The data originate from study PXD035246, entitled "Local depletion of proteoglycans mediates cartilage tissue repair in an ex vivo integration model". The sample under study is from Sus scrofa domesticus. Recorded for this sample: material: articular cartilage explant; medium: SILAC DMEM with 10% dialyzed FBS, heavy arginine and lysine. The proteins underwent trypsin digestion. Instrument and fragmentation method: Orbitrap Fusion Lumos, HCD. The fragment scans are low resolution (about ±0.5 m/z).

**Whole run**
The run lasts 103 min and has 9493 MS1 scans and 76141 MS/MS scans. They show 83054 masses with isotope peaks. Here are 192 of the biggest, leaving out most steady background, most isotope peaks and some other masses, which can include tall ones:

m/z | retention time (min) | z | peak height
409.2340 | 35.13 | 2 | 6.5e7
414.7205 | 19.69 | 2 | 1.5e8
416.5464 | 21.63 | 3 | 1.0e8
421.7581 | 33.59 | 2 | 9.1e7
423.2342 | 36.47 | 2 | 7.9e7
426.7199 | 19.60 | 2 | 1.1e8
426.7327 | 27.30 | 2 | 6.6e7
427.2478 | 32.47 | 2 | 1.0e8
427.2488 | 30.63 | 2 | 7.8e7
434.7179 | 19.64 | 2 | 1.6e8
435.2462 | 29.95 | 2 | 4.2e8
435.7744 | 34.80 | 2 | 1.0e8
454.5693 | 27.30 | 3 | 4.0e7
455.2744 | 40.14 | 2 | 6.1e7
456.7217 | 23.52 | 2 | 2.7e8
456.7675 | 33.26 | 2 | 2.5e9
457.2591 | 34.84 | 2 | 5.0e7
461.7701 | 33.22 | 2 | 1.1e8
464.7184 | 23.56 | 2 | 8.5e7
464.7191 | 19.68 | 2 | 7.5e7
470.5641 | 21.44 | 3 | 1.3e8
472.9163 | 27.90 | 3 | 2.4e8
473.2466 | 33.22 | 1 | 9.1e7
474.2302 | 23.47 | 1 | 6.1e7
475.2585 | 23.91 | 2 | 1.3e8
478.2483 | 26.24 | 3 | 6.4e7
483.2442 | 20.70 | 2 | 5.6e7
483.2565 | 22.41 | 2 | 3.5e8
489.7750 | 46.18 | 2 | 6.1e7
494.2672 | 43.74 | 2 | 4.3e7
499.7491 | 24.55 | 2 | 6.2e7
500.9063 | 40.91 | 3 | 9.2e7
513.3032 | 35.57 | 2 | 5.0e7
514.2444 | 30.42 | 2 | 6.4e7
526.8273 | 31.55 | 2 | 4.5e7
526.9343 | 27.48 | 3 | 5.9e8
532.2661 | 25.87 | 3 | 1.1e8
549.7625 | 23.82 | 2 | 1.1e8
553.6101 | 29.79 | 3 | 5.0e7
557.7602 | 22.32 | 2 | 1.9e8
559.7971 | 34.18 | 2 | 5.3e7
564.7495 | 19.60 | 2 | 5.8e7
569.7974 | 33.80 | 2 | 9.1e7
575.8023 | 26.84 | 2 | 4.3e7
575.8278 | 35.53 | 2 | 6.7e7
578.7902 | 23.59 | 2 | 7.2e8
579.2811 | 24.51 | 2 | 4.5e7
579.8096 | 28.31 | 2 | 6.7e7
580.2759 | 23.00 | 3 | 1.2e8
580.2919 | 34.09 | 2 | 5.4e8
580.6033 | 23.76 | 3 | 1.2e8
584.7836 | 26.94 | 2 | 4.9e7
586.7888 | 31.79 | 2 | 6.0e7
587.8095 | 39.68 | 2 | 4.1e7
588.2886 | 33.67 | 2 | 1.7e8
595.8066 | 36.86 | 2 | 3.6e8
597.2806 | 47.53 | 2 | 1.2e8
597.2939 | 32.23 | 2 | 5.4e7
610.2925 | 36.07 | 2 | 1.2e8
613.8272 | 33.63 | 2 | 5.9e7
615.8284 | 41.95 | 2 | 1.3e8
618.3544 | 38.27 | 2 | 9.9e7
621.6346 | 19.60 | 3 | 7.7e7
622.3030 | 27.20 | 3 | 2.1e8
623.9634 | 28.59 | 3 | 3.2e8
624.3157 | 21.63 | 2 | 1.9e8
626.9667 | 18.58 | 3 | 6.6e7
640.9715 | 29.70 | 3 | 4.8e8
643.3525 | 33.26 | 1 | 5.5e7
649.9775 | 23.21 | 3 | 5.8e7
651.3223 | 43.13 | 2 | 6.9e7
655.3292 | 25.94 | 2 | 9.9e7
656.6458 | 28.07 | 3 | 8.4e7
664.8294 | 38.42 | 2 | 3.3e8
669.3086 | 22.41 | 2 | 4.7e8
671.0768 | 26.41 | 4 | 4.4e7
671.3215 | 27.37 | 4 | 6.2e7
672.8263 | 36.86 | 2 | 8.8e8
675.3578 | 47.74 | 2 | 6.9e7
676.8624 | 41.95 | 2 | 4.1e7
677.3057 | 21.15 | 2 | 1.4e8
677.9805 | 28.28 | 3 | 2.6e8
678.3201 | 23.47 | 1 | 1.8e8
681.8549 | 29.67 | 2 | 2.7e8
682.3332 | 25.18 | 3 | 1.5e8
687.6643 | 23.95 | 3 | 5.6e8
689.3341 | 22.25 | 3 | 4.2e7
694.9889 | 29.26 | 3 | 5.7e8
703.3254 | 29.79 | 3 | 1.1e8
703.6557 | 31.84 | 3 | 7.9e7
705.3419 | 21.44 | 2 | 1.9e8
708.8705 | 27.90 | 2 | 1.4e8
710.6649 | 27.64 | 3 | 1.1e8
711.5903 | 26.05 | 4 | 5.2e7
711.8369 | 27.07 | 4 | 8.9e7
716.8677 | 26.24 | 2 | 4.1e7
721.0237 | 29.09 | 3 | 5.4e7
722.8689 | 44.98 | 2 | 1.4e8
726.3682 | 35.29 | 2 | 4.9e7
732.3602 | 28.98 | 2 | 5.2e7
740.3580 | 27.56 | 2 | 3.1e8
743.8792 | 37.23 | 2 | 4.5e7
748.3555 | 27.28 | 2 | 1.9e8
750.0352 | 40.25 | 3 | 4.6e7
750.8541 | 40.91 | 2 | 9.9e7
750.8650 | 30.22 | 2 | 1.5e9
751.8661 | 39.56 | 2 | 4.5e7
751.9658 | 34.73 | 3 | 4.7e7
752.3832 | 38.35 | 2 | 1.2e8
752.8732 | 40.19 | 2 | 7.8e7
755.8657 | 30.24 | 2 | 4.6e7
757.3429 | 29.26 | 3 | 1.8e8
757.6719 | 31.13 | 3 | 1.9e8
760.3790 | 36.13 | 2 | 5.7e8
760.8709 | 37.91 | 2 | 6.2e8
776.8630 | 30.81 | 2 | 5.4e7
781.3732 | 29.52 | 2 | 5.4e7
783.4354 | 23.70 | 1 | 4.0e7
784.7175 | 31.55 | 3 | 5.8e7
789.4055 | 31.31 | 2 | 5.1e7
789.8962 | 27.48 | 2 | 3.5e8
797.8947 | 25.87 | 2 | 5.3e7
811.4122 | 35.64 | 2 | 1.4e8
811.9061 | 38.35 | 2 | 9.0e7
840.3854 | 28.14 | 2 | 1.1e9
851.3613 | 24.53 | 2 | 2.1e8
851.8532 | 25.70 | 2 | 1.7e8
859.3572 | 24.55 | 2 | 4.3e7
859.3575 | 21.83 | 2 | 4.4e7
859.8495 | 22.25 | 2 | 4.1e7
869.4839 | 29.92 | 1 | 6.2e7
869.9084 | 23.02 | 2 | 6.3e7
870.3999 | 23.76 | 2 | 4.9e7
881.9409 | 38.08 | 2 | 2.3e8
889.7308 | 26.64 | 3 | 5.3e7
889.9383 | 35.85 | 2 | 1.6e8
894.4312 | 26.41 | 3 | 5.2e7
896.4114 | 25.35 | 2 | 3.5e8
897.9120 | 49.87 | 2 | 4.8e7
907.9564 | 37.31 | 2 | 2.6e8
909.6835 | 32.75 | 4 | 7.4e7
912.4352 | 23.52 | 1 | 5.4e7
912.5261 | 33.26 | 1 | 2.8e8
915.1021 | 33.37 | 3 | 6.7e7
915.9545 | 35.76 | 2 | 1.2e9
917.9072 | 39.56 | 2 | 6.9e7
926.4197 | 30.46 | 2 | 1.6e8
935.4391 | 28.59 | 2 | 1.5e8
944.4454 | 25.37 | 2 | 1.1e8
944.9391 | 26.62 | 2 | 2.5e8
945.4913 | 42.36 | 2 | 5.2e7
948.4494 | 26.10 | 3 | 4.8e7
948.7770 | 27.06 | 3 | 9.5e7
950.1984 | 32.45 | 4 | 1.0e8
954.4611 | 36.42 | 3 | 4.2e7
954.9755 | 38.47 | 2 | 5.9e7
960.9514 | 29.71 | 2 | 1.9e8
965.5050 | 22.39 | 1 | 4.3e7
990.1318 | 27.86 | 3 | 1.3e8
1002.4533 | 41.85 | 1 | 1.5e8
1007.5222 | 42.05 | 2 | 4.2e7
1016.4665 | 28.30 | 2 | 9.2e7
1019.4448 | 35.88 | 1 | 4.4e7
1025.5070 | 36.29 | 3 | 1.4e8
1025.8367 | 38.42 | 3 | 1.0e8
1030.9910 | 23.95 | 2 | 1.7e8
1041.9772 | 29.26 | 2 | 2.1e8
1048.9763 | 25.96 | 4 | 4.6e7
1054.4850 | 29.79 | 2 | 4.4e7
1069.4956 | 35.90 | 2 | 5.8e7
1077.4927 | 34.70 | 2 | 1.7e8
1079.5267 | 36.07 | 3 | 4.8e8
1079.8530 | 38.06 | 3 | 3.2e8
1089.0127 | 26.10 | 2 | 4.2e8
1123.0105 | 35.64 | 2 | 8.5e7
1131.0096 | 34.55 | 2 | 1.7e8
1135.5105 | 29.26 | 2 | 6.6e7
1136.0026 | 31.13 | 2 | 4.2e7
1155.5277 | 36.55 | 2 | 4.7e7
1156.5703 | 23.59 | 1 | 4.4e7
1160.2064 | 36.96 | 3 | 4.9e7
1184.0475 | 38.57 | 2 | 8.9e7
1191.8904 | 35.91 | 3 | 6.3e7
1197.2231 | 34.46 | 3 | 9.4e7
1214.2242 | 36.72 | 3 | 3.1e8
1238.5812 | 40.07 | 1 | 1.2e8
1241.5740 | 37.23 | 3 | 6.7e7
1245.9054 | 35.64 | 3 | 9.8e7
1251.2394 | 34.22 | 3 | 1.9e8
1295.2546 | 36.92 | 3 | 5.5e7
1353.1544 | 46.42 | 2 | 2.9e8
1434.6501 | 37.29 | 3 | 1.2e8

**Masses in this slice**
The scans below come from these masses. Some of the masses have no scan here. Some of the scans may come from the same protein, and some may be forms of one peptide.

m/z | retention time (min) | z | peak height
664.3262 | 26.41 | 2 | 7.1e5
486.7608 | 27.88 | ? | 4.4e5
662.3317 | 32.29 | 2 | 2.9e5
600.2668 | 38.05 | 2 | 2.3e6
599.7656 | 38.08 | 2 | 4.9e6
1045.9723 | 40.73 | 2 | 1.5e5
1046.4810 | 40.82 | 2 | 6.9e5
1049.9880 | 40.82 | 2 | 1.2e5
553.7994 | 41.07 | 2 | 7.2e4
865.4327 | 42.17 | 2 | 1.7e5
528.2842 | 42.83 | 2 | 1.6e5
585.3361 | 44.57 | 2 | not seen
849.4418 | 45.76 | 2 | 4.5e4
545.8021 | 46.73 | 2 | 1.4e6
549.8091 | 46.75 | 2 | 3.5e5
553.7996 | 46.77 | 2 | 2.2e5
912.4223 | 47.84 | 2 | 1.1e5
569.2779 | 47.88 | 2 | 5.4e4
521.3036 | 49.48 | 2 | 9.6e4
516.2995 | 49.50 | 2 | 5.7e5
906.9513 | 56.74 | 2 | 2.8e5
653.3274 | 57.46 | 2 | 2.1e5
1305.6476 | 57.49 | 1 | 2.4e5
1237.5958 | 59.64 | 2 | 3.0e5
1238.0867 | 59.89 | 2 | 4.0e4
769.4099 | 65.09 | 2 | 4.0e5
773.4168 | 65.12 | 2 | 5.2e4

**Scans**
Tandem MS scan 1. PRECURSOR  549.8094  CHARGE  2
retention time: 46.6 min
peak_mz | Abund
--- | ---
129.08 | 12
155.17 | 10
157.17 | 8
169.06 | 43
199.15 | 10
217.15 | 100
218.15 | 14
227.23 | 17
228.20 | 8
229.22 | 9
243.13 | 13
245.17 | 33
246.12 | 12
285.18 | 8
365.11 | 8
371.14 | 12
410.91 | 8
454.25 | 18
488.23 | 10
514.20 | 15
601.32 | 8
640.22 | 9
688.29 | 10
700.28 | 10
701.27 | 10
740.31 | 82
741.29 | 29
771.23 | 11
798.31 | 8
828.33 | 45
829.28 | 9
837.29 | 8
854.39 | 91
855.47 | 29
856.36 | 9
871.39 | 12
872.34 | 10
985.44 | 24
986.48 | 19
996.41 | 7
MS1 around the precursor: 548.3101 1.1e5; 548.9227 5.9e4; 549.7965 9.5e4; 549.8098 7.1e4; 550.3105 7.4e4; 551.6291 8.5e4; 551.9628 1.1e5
Matches: {"IMNPEFLVK(+8)": "99%"}
Peak identities: 217.15 (a2); 854.39 (y7); 740.31 (y6); 828.33 (b7-NH3); 245.17 (b2); 741.29 (y6+i); 855.47 (y7+i); 985.44 (y8); 986.48 (y8+i); 514.20 (y4); 371.14 (y6^2); 155.17 (y1); 829.28 (b7-NH3+i); 837.29 (y7-NH3)

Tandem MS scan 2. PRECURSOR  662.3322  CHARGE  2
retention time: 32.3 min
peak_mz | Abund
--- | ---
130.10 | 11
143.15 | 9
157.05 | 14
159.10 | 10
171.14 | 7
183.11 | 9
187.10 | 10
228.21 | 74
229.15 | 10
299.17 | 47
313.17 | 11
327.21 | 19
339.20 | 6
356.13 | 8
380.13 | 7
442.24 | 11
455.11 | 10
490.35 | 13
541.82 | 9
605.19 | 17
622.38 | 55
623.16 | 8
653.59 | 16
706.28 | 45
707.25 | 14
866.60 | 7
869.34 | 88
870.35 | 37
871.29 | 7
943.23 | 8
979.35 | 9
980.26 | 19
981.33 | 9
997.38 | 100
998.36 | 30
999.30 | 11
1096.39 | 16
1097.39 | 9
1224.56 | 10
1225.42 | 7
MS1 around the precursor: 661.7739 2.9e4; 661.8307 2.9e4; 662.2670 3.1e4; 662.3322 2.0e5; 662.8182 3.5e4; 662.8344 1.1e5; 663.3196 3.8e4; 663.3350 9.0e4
Matches: {"VGAVQYTYEQR(+10)": "99%"}
Peak identities: 997.38 (y7); 869.34 (y6); 228.21 (b3); 299.17 (a4); 706.28 (y5); 870.35 (y6+i); 998.36 (y7+i); 327.21 (b4); 605.19 (y4); 653.59 (precursor-H2O^2); 1096.39 (y8); 157.05 (b2); 707.25 (y5+i); 490.35 (y7-H2O^2); 442.24 (y3); 313.17 (y2); 1224.56 (y10); 455.11 (b5); 1097.39 (y8+i); 979.35 (y7-H2O); 1225.42 (y10+i)

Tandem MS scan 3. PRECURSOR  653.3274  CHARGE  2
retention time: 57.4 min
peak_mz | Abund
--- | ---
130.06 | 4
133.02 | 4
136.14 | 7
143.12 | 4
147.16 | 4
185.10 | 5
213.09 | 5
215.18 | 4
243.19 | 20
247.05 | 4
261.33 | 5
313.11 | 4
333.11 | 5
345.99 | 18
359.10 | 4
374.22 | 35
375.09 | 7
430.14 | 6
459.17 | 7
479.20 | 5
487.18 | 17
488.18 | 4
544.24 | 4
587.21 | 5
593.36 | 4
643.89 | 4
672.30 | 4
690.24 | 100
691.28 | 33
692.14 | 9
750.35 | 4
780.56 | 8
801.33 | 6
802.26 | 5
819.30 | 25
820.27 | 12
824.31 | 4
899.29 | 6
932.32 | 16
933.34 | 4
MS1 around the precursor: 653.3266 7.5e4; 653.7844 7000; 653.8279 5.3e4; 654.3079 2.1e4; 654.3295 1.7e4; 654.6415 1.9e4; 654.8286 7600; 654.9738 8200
Matches: {"(pyro)-QYVLEPNFANK": "99%"}
Peak identities: 690.24 (y6); 374.22 (b3); 691.28 (y6+i); 819.30 (y7); 243.19 (y2-H2O); 345.99 (a3 or y6^2); 487.18 (b4); 932.32 (y8); 820.27 (y7+i); 136.14 (immonium Y); 459.17 (a4); 375.09 (b3+i); 801.33 (y7-H2O); 479.20 (y4); 130.06 (y1-NH3); 147.16 (y1); 933.34 (y8+i); 593.36 (y5); 672.30 (y6-H2O); 488.18 (b4+i); 247.05 (a2)

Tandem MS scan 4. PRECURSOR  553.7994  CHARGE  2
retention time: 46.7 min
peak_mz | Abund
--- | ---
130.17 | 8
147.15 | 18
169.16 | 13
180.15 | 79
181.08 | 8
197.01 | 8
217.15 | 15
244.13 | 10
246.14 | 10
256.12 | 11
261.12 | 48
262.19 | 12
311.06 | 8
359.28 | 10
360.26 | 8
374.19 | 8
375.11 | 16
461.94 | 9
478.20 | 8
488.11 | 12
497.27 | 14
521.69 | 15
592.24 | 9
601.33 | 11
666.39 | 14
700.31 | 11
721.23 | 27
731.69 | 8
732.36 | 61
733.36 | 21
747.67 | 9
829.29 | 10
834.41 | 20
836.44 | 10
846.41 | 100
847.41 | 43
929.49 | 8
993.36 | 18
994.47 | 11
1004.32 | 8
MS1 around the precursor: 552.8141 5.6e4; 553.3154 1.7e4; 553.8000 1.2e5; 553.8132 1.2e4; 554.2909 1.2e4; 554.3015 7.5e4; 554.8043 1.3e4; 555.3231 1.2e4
Matches: {"IM(ox)NPEFLVK": "99%"}
Peak identities: 846.41 (y7); 732.36 (y6); 261.12 (b2); 847.41 (y7+i); 733.36 (y6+i); 993.36 (y8); 147.15 (y1); 375.11 (b3); 497.27 (y8^2); 601.33 (b5); 994.47 (y8+i); 246.14 (y2); 359.28 (y3)

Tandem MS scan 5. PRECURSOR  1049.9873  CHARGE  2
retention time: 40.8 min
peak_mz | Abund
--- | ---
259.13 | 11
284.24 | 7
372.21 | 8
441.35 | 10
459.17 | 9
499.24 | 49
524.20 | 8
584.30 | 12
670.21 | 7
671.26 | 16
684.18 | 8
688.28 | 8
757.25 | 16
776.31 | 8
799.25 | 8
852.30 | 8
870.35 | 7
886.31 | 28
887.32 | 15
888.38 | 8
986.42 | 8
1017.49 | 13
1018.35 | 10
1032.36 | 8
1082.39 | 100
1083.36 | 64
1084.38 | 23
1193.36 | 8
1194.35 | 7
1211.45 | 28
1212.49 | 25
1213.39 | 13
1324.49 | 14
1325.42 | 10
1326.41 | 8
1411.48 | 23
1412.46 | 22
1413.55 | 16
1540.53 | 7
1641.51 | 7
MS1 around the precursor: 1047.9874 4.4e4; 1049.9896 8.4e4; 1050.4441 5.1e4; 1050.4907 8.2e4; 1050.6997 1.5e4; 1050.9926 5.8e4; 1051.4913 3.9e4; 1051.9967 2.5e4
Matches: {"EELSTQSLEPVSQGDPSC(cam)K(+8)": "99%"}
Peak identities: 1082.39 (y10); 1083.36 (y10+i); 499.24 (y4); 1211.45 (y11); 886.31 (y8); 1212.49 (y11+i); 1411.48 (y13); 1412.46 (y13+i); 757.25 (b7-H2O); 671.26 (y6 or b6-NH3); 887.32 (y8+i); 1324.49 (y12); 1017.49 (b9); 259.13 (b2); 1325.42 (y12+i); 1018.35 (b9+i); 441.35 (b4-H2O); 459.17 (b4); 799.25 (y7); 688.28 (b6); 1193.36 (y11-H2O); 372.21 (b3); 670.21 (b6-H2O); 870.35 (b8-H2O)

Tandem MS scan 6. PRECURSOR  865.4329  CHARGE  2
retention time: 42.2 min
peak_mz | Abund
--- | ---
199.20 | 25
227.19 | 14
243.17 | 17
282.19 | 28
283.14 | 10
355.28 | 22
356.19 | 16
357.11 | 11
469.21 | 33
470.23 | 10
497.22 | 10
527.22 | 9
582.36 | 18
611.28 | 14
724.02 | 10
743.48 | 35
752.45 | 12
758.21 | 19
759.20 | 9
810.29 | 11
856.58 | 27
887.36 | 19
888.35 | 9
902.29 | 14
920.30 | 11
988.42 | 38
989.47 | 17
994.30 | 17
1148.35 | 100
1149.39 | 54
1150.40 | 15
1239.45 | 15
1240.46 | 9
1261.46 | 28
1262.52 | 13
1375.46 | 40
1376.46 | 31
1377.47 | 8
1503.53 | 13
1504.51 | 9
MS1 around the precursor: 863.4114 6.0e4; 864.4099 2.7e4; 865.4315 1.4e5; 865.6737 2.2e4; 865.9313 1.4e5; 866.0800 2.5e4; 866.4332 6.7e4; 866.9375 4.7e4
Matches: {"IIQNIC(cam)TEFNSQPR(+10)": "99%"}
Peak identities: 1148.35 (y9); 1149.39 (y9+i); 1375.46 (y11); 988.42 (y8); 743.48 (y12-H2O^2); 469.21 (b4); 1376.46 (y11+i); 1261.46 (y10); 282.19 (y2); 856.58 (precursor-H2O^2); 199.20 (a2); 355.28 (b3); 758.21 (y6); 887.36 (y7); 582.36 (b5); 989.47 (y8+i); 227.19 (b2); 611.28 (y5); 1262.52 (y10+i); 1503.53 (y12); 752.45 (y12^2); 470.23 (b4+i); 497.22 (y4); 1504.51 (y12+i); 888.35 (y7+i); 759.20 (y6+i)

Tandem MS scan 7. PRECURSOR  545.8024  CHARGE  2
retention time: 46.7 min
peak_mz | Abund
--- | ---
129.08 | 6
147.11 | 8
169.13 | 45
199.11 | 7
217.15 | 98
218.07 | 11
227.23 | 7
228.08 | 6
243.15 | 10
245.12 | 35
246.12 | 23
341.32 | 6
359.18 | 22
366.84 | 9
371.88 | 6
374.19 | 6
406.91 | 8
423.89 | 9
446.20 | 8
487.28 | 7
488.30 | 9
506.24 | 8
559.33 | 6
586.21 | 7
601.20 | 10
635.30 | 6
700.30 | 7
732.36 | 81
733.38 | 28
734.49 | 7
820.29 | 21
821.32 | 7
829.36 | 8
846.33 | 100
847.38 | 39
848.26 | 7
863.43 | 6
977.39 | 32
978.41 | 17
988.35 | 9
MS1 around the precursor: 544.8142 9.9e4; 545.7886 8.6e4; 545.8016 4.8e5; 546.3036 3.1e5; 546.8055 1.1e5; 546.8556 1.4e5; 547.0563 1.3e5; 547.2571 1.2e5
Relative to scan 1, the neutral mass is about 8.01 Da lighter. Recurring here: scan 1's b2. Shifted by that mass, divided by the ion's charge: that scan's y1 to 147.11, y4 to 506.24, y6 to 732.36, y6^2 to 366.84, y7 to 846.33.
Matches: {"IMNPEFLVK": "99%"}
Peak identities: 846.33 (y7); 217.15 (a2); 732.36 (y6); 847.38 (y7+i); 245.12 (b2); 977.39 (y8); 733.38 (y6+i); 359.18 (y3 or b3); 978.41 (y8+i); 366.84 (y6^2); 488.30 (y4-H2O); 423.89 (y7^2); 506.24 (y4); 147.11 (y1); 829.36 (y7-NH3); 227.23 (b2-H2O); 129.08 (y1-H2O); 635.30 (y5)

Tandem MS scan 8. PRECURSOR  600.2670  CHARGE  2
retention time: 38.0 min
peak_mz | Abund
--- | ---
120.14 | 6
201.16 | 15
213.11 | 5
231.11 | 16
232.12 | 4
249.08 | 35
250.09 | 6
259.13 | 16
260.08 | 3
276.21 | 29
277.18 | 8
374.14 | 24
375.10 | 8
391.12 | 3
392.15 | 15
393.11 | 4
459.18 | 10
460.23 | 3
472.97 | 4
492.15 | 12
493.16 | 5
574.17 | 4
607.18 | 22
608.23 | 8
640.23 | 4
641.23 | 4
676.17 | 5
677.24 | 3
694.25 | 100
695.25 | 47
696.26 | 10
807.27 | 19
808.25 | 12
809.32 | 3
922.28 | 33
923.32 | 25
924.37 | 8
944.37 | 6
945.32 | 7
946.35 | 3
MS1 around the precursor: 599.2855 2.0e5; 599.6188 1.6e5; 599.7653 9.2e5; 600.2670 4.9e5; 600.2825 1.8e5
Matches: {"EFDISDTDTR at M+1": "99%"}
Peak identities: 694.25 (y6); 695.25 (y6+i); 249.08 (a2); 922.28 (y8); 276.21 (y2); 923.32 (b8); 374.14 (y3-NH3 or b3-H2O); 607.18 (y5); 807.27 (y7); 259.13 (b2-H2O or y2-NH3); 392.15 (b3); 492.15 (y4); 608.23 (y5+i); 924.37 (b8+i); 120.14 (immonium F); 676.17 (y6-H2O); 493.16 (y4+i); 393.11 (b3+i); 574.17 (b5-H2O); 391.12 (y3)

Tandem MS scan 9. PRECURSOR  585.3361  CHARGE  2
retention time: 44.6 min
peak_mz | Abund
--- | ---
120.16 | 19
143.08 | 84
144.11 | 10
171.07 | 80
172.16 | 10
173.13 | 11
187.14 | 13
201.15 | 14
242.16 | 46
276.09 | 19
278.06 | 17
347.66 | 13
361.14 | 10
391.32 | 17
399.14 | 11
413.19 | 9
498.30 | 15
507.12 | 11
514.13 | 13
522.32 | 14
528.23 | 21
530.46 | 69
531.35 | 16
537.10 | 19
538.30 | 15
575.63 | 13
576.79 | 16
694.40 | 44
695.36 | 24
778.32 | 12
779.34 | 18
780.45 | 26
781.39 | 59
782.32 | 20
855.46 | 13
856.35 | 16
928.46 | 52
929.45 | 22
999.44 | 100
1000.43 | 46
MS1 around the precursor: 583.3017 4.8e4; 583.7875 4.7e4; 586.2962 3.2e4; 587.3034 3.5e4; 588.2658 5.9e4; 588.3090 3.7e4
Matches: {"AVAFSPVTELK(+8)": "99%"}
Peak identities: 999.44 (y9); 143.08 (a2); 171.07 (b2); 781.39 (y7); 928.46 (y8); 1000.43 (y9+i); 242.16 (b3); 694.40 (y6); 695.36 (y6+i); 929.45 (y8+i); 782.32 (y7+i); 120.16 (immonium F); 391.32 (y7^2); 498.30 (y4); 347.66 (y6^2); 361.14 (a4)

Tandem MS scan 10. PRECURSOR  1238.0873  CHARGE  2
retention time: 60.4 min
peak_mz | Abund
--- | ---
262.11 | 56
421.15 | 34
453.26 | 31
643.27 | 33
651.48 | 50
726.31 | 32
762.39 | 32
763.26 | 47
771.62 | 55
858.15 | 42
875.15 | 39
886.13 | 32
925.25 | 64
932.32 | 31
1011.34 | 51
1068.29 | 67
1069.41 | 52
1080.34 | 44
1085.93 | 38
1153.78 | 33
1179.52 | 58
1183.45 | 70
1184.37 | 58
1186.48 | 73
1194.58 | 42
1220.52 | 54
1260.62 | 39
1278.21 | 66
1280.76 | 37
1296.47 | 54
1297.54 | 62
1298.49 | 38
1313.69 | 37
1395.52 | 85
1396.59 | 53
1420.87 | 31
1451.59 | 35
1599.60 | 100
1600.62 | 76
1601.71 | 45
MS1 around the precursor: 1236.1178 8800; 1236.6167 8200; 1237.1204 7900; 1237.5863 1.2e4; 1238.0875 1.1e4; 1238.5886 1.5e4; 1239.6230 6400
Matches: {"TC(cam)LNSADIGFVIDGSSSVGTGNFR at M+1": "90%"}
Peak identities: 1599.60 (y16); 1395.52 (y14); 1600.62 (y16+i); 1183.45 (y12); 1068.29 (y11); 1184.37 (y12+i); 1296.47 (y13); 1396.59 (y14+i); 1069.41 (y11+i); 1011.34 (y10); 875.15 (b8); 932.32 (b9)

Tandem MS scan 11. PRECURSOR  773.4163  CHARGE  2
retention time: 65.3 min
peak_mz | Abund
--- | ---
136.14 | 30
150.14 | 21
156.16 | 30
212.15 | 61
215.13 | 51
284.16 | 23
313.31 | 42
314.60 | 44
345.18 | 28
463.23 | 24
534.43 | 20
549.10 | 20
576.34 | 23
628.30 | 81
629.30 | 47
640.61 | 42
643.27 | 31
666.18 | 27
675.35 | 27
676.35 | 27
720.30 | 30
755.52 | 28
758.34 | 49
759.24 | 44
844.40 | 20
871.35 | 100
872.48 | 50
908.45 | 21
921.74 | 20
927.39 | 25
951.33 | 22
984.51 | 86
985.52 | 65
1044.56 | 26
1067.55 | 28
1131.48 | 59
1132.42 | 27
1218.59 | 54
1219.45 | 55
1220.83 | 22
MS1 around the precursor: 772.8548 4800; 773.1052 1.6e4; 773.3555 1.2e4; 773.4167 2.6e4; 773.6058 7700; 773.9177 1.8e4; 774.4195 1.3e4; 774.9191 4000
Matches: {"VDLSFLIDGSSSIGK(+8)": "99%"}
Peak identities: 871.35 (y9); 984.51 (y10); 985.52 (y10+i); 212.15 (y2); 1131.48 (y11); 1218.59 (y12); 215.13 (b2); 872.48 (y9+i); 758.34 (y8); 643.27 (y7); 675.35 (b6); 1132.42 (y11+i)

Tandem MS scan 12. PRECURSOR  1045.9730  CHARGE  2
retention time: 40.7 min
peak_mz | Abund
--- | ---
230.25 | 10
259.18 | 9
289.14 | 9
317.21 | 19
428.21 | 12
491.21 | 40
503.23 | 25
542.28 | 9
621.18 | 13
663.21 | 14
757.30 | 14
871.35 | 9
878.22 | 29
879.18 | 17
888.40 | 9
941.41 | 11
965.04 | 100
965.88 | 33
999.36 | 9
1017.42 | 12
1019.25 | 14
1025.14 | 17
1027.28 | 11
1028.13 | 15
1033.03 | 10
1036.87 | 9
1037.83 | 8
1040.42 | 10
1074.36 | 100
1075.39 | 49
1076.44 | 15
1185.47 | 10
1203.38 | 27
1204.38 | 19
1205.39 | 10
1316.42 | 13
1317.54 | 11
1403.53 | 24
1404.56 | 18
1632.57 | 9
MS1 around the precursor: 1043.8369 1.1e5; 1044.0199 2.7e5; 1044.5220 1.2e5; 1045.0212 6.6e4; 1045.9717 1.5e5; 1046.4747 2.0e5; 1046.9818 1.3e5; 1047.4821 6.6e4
Against scan 5, this peptide measures about 8.03 Da lighter. Recurring here: that scan's b2 and b9. Moved by the same mass: scan 5's y4 to 491.21, y8 to 878.22, y10 to 1074.36, y11 to 1203.38, y12 to 1316.42.
Matches: {"EELSTQSLEPVSQGDPSC(cam)K": "90%"}
Peak identities: 1074.36 (y10); 1075.39 (y10+i); 491.21 (y4); 878.22 (y8); 1203.38 (y11); 1403.53 (y13); 1204.38 (y11+i); 1404.56 (y13+i); 879.18 (y8+i); 663.21 (y6); 757.30 (b7-H2O or y14-H2O^2); 1316.42 (y12); 1017.42 (b9); 1317.54 (y12+i); 1185.47 (a11 or y11-H2O); 1632.57 (y15); 542.28 (b5-H2O); 259.18 (b2); 999.36 (b9-H2O); 888.40 (b8); 1036.87 (precursor-H2O^2); 871.35 (b8-NH3)

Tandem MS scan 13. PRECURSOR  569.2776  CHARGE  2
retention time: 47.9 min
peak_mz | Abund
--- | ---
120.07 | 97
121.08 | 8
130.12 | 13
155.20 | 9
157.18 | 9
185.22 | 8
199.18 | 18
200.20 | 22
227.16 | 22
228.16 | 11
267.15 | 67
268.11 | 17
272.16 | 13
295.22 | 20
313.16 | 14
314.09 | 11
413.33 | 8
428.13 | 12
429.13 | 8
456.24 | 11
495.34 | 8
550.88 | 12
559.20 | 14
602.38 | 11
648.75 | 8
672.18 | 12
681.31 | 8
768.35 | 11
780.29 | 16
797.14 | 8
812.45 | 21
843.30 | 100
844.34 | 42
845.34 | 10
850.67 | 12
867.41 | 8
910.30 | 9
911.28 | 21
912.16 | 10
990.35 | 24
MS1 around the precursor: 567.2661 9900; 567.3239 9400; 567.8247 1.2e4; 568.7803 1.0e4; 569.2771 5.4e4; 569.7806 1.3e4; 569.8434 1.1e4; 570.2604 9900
Matches: {"FFGNLMDASK(+8)": "99%"}
Peak identities: 843.30 (y8); 267.15 (a2); 844.34 (y8+i); 990.35 (y9); 313.16 (y3); 559.20 (y5); 428.13 (y4); 672.18 (y6); 155.20 (y1)

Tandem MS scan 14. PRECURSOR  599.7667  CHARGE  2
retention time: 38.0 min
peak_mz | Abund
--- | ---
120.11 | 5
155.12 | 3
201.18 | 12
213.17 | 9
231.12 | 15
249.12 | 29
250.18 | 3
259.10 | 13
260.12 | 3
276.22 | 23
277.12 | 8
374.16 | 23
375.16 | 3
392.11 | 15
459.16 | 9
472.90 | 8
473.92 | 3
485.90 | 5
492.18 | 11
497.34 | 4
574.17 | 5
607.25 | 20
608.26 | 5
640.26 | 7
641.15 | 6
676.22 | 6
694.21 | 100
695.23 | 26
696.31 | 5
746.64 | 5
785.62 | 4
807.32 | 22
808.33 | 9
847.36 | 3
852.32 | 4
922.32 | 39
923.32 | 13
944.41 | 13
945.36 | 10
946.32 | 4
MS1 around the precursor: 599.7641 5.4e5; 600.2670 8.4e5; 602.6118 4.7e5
Matches: {"EFDISDTDTR": "99%"}
Peak identities: 694.21 (y6); 922.32 (y8); 249.12 (a2); 695.23 (y6+i); 276.22 (y2); 374.16 (y3-NH3 or b3-H2O); 807.32 (y7); 607.25 (y5); 392.11 (b3); 259.10 (b2-H2O or y2-NH3); 492.18 (y4); 808.33 (b7); 277.12 (b2); 676.22 (y6-H2O); 608.26 (y5+i); 120.11 (immonium F); 574.17 (b5-H2O)

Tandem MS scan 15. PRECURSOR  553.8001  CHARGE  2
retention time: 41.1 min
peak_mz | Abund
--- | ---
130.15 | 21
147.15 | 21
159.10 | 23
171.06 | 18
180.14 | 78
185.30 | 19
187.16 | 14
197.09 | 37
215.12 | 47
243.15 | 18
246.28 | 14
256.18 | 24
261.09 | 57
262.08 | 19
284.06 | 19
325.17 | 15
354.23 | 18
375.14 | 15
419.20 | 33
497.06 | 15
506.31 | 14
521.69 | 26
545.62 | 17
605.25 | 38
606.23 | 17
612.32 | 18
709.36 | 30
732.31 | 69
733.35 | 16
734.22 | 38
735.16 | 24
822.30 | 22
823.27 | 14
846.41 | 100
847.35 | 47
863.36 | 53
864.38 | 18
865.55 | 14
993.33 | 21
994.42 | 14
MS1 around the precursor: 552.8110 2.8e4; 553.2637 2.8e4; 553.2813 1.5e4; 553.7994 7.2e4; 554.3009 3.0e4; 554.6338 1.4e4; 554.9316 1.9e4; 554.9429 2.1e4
Same precursor as scan 4, but 6 min earlier. Recurring here: scan 4's b2, b3, y1, y2, y6, y7 and y8.
Matches: {"IM(ox)NPEFLVK": "99%"}
Peak identities: 846.41 (y7); 732.31 (y6); 261.09 (b2); 847.35 (y7+i); 147.15 (y1); 993.33 (y8); 243.15 (b2-H2O); 733.35 (y6+i); 375.14 (b3); 506.31 (y4); 246.28 (y2); 994.42 (y8+i)

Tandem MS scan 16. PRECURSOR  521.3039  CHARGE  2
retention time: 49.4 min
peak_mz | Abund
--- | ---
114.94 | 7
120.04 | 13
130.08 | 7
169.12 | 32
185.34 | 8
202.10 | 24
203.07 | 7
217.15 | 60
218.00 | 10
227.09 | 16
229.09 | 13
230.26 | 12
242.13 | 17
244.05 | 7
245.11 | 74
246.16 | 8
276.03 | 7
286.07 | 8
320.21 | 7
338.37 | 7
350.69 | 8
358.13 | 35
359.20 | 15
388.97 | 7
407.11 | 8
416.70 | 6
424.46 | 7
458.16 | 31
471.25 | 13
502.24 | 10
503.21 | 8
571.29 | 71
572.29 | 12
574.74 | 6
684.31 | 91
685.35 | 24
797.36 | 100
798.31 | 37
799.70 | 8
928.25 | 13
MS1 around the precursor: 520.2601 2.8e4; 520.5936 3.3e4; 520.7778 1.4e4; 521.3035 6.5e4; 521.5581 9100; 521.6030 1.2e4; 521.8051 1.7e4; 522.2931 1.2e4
Matches: {"LMILITDGR(+10)": "99%"}
Peak identities: 797.36 (y7); 684.31 (y6); 245.11 (b2); 571.29 (y5); 217.15 (a2); 798.31 (y7+i); 358.13 (b3); 458.16 (y4); 242.13 (y2); 227.09 (b2-H2O); 471.25 (b4); 572.29 (y5+i); 286.07 (y5^2)

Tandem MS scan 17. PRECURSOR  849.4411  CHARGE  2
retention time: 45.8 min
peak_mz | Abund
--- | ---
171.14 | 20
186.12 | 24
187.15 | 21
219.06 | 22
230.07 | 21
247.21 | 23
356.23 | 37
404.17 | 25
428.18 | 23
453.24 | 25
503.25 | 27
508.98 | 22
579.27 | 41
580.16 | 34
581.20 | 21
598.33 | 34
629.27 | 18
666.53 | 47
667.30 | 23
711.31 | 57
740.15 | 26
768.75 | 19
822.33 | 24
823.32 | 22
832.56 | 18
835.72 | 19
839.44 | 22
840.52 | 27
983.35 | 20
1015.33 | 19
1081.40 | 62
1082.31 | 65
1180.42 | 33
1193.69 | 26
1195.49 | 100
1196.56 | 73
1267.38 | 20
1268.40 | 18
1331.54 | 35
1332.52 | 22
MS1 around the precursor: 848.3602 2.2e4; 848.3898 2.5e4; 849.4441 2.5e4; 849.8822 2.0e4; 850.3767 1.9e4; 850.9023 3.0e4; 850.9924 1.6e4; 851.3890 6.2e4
Matches: {"VFANAPDSAC(cam)VIGLQK(+8)": "40%"}
Peak identities: 1195.49 (y11); 1196.56 (y11+i); 598.33 (y11^2); 840.52 (precursor-H2O^2); 503.25 (b5); 404.17 (a4); 453.24 (y4); 247.21 (b2); 219.06 (a2); 983.35 (y9); 1015.33 (b10-H2O)

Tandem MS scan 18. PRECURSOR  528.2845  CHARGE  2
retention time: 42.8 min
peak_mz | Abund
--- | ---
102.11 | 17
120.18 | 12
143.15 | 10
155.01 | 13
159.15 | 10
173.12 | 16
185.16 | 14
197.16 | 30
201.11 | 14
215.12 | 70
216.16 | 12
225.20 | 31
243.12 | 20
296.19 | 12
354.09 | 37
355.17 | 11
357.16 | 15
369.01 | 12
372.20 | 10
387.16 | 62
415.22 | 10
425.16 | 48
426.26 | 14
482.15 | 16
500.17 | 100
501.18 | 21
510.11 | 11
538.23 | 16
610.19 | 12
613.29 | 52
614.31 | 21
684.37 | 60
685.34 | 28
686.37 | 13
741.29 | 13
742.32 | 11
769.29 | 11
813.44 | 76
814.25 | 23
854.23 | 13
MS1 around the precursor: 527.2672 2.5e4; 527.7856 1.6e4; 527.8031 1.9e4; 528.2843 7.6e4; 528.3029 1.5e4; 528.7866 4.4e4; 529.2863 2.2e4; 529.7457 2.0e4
Matches: {"ELEALISDR(+10)": "99%"}
Peak identities: 500.17 (y4); 813.44 (y7); 215.12 (a2); 387.16 (y3); 684.37 (y6); 613.29 (y5); 425.16 (b4-H2O); 354.09 (b3-H2O); 225.20 (b2-H2O); 685.34 (y6+i); 814.25 (y7+i); 501.18 (y4+i); 614.31 (y5+i); 243.12 (b2); 102.11 (a1); 538.23 (b5-H2O); 426.26 (b4-H2O+i); 185.16 (y1); 355.17 (b3-H2O+i); 372.20 (b3); 415.22 (a4)

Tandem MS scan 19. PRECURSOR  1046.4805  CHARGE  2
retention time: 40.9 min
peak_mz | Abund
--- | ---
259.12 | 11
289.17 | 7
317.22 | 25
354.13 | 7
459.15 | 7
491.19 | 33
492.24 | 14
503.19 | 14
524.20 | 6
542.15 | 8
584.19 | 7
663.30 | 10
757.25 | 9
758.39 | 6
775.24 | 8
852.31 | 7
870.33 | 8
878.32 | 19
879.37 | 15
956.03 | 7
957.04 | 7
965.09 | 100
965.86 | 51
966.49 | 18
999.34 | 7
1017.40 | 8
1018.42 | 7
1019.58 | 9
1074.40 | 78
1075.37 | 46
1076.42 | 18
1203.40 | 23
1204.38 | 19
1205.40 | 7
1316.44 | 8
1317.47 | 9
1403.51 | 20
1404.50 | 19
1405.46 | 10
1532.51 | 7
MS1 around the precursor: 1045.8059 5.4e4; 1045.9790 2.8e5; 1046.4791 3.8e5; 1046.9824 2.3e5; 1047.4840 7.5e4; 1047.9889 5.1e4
Matches: {"EELSTQSLEPVSQGDPSC(cam)K at M+1": "98%"}
Peak identities: 1074.40 (y10); 1075.37 (y10+i); 491.19 (y4); 1203.40 (y11); 1403.51 (y13); 1204.38 (y11+i); 878.32 (y8); 1404.50 (y13+i); 492.24 (y4+i); 259.12 (b2); 663.30 (y6); 757.25 (b7-H2O); 1316.44 (y12); 870.33 (b8-H2O); 1017.40 (b9); 542.15 (b5-H2O); 775.24 (b7); 999.34 (b9-H2O); 459.15 (b4); 354.13 (b3-H2O); 289.17 (y2-H2O)

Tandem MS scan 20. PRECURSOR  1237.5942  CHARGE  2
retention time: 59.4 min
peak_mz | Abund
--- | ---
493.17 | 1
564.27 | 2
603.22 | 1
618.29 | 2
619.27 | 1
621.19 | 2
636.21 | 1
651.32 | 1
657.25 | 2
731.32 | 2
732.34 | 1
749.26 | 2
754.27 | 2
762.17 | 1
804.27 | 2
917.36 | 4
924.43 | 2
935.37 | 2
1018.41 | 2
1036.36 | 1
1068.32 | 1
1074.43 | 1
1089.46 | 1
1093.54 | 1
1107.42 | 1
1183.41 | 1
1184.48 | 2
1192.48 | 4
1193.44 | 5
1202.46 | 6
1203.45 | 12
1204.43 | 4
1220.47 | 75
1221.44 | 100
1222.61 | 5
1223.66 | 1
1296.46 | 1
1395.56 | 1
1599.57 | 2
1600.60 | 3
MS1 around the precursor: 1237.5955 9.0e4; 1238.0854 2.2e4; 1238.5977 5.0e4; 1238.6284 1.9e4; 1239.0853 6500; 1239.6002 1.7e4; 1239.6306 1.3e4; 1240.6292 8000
Matches: {"TC(cam)LNSADIGFVIDGSSSVGTGNFR": "90%"}
Peak identities: 1599.57 (y16)

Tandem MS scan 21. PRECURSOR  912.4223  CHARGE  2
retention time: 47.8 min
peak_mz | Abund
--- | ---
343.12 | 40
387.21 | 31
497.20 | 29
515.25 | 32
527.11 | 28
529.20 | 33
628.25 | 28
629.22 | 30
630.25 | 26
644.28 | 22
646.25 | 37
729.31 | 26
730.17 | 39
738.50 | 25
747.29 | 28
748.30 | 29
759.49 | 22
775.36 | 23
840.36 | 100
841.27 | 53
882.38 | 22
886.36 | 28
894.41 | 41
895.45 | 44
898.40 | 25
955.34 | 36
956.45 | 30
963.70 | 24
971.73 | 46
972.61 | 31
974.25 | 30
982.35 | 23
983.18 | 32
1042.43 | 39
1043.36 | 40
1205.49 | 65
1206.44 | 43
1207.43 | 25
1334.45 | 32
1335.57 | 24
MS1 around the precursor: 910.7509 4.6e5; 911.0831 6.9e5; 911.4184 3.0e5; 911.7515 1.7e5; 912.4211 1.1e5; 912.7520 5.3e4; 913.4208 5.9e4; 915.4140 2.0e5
Matches: {"IDNFEYSDPVDGSISR(+10)": "99%"}
Peak identities: 840.36 (y8); 1205.49 (y11); 841.27 (y8+i); 1206.44 (y11+i); 343.12 (b3); 1042.43 (y10); 955.34 (y9); 529.20 (y5); 1334.45 (y12); 1335.57 (y12+i); 644.28 (y6)

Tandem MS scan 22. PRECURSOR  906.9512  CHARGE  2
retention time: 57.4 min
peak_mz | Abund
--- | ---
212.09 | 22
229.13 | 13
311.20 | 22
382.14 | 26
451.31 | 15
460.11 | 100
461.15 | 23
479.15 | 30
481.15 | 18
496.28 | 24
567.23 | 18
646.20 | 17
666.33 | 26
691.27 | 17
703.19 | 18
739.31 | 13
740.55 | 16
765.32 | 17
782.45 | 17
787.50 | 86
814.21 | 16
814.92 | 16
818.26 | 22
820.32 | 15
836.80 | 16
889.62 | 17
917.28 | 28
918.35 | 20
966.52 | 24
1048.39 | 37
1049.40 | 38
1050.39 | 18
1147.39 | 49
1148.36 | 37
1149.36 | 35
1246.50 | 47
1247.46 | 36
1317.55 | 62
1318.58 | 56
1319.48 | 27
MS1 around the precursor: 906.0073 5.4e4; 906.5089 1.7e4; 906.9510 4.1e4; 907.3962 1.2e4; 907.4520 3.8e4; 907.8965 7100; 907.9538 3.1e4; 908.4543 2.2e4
Matches: {"GGAPNVAVVMVDGWPTDK": "99%"}
Peak identities: 460.11 (y4); 1317.55 (y12); 1318.58 (y12+i); 1147.39 (y10); 1246.50 (y11); 1148.36 (y10+i); 1048.39 (y9); 1247.46 (y11+i); 479.15 (b6-NH3); 917.28 (y8); 666.33 (b8); 496.28 (b6); 461.15 (y4+i); 818.26 (y7); 918.35 (y8+i); 703.19 (y6); 567.23 (b7); 765.32 (b9); 646.20 (y5)

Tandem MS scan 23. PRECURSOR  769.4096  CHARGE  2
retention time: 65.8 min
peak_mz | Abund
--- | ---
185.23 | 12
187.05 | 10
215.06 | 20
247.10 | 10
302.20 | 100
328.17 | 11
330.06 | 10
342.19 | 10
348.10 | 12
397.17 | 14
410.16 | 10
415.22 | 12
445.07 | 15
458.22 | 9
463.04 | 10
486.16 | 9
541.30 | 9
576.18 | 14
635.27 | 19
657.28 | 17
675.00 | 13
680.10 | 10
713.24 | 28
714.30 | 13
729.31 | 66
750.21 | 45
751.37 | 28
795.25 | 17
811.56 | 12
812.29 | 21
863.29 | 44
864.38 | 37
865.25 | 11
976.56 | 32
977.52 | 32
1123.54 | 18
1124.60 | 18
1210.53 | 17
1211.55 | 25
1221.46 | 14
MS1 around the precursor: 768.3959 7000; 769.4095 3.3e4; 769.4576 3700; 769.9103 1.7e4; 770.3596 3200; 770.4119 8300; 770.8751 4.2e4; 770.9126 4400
Relative to scan 11, the neutral mass is about 8.01 Da lighter. Shared peaks include that scan's b2. Moved by the same mass: scan 11's y7 to 635.27, y8 to 750.21, y9 to 863.29, y10 to 976.56, y11 to 1123.54.
Matches: {"VDLSFLIDGSSSIGK": "99%"}
Peak identities: 750.21 (y8); 863.29 (y9); 976.56 (y10); 751.37 (y8+i); 215.06 (b2); 635.27 (y7); 1123.54 (y11); 1210.53 (y12); 657.28 (b6-H2O); 1221.46 (b12); 397.17 (b4-H2O); 415.22 (b4); 328.17 (b3); 187.05 (a2 or y2-NH3)

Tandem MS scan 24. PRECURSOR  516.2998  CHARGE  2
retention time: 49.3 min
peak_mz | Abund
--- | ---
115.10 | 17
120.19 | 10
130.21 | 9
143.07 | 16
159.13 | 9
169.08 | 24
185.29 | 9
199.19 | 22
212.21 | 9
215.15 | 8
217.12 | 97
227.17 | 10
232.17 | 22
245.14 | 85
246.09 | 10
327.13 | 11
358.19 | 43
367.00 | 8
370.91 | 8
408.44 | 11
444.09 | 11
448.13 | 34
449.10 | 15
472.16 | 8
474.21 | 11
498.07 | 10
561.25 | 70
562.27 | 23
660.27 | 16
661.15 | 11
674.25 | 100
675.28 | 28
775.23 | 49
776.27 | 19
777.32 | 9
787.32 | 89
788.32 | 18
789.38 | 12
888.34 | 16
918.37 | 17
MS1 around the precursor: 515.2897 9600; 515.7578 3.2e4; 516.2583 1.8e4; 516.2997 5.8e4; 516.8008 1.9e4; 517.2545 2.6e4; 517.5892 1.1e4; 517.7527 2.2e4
Against scan 16, this peptide measures about 10.01 Da lighter. The peaks in common include scan 16's b2 and b3. Shifted by that mass: scan 16's y2 to 232.17, y4 to 448.13, y5 to 561.25, y6 to 674.25, y7 to 787.32.
Matches: {"LMILITDGR": "99%"}
Peak identities: 674.25 (y6); 217.12 (a2); 787.32 (y7); 245.14 (b2); 561.25 (y5); 358.19 (b3); 448.13 (y4); 675.28 (y6+i); 562.27 (y5+i); 232.17 (y2); 788.32 (y7+i); 918.37 (y8); 227.17 (b2-H2O)

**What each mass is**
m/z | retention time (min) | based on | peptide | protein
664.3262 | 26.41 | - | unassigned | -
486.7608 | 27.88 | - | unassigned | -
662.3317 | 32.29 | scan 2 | VGAVQYTYEQR(+10) | VIT
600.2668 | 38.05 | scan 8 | EFDISDTDTR at M+1 | VIT
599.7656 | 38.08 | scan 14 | EFDISDTDTR | VIT
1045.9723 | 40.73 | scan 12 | EELSTQSLEPVSQGDPSC(cam)K | VIT
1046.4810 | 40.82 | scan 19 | EELSTQSLEPVSQGDPSC(cam)K at M+1 | VIT
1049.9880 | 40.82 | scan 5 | EELSTQSLEPVSQGDPSC(cam)K(+8) | VIT
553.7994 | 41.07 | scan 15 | IM(ox)NPEFLVK | VIT
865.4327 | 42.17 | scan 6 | IIQNIC(cam)TEFNSQPR(+10) | VIT
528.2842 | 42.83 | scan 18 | ELEALISDR(+10) | Phosphoglucomutase-1 (A0A480K2R3)
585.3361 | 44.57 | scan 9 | AVAFSPVTELK(+8) | ATP-dependent 6-phosphofructokinase (A0A480UKG5)
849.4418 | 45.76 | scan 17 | VFANAPDSAC(cam)VIGLQK(+8) (only a guess) | ATP-dependent 6-phosphofructokinase (A0A480UKG5), if the peptide is right
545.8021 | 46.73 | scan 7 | IMNPEFLVK | VIT
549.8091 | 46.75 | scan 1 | IMNPEFLVK(+8) | VIT
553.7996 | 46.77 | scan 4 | IM(ox)NPEFLVK | VIT
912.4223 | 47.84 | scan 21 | IDNFEYSDPVDGSISR(+10) | Phosphoglucomutase-1 (A0A480K2R3)
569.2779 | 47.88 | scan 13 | FFGNLMDASK(+8) | Phosphoglucomutase-1 (A0A480K2R3)
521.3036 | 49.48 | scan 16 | LMILITDGR(+10) | VIT
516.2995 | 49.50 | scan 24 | LMILITDGR | VIT
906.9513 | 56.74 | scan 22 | GGAPNVAVVMVDGWPTDK | VIT
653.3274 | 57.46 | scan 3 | (pyro)-QYVLEPNFANK | VIT
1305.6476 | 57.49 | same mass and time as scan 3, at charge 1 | (pyro)-QYVLEPNFANK | VIT
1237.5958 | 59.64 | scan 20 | TC(cam)LNSADIGFVIDGSSSVGTGNFR | VIT
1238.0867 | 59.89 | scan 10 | TC(cam)LNSADIGFVIDGSSSVGTGNFR at M+1 | VIT
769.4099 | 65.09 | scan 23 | VDLSFLIDGSSSIGK | VIT
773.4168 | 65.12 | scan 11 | VDLSFLIDGSSSIGK(+8) | VIT

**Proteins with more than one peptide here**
- Scans 1, 2, 3, 4, 5, 6, 7, 8, 10, 11, 12, 14, 15, 16, 19, 20, 22, 23 and 24: 10 peptides of Vitrin (VIT, A0A8D1BXA4). These scans cover residues 53-61, 251-284, 370-387, 416-426, 467-490, 502-522, 574-582 and 642-655 of its 656 residues.
- Scans 13, 18 and 21: 3 peptides of Phosphoglucomutase-1 (A0A480K2R3). These scans cover residues 389-398, 472-480 and 499-514 of its 590 residues.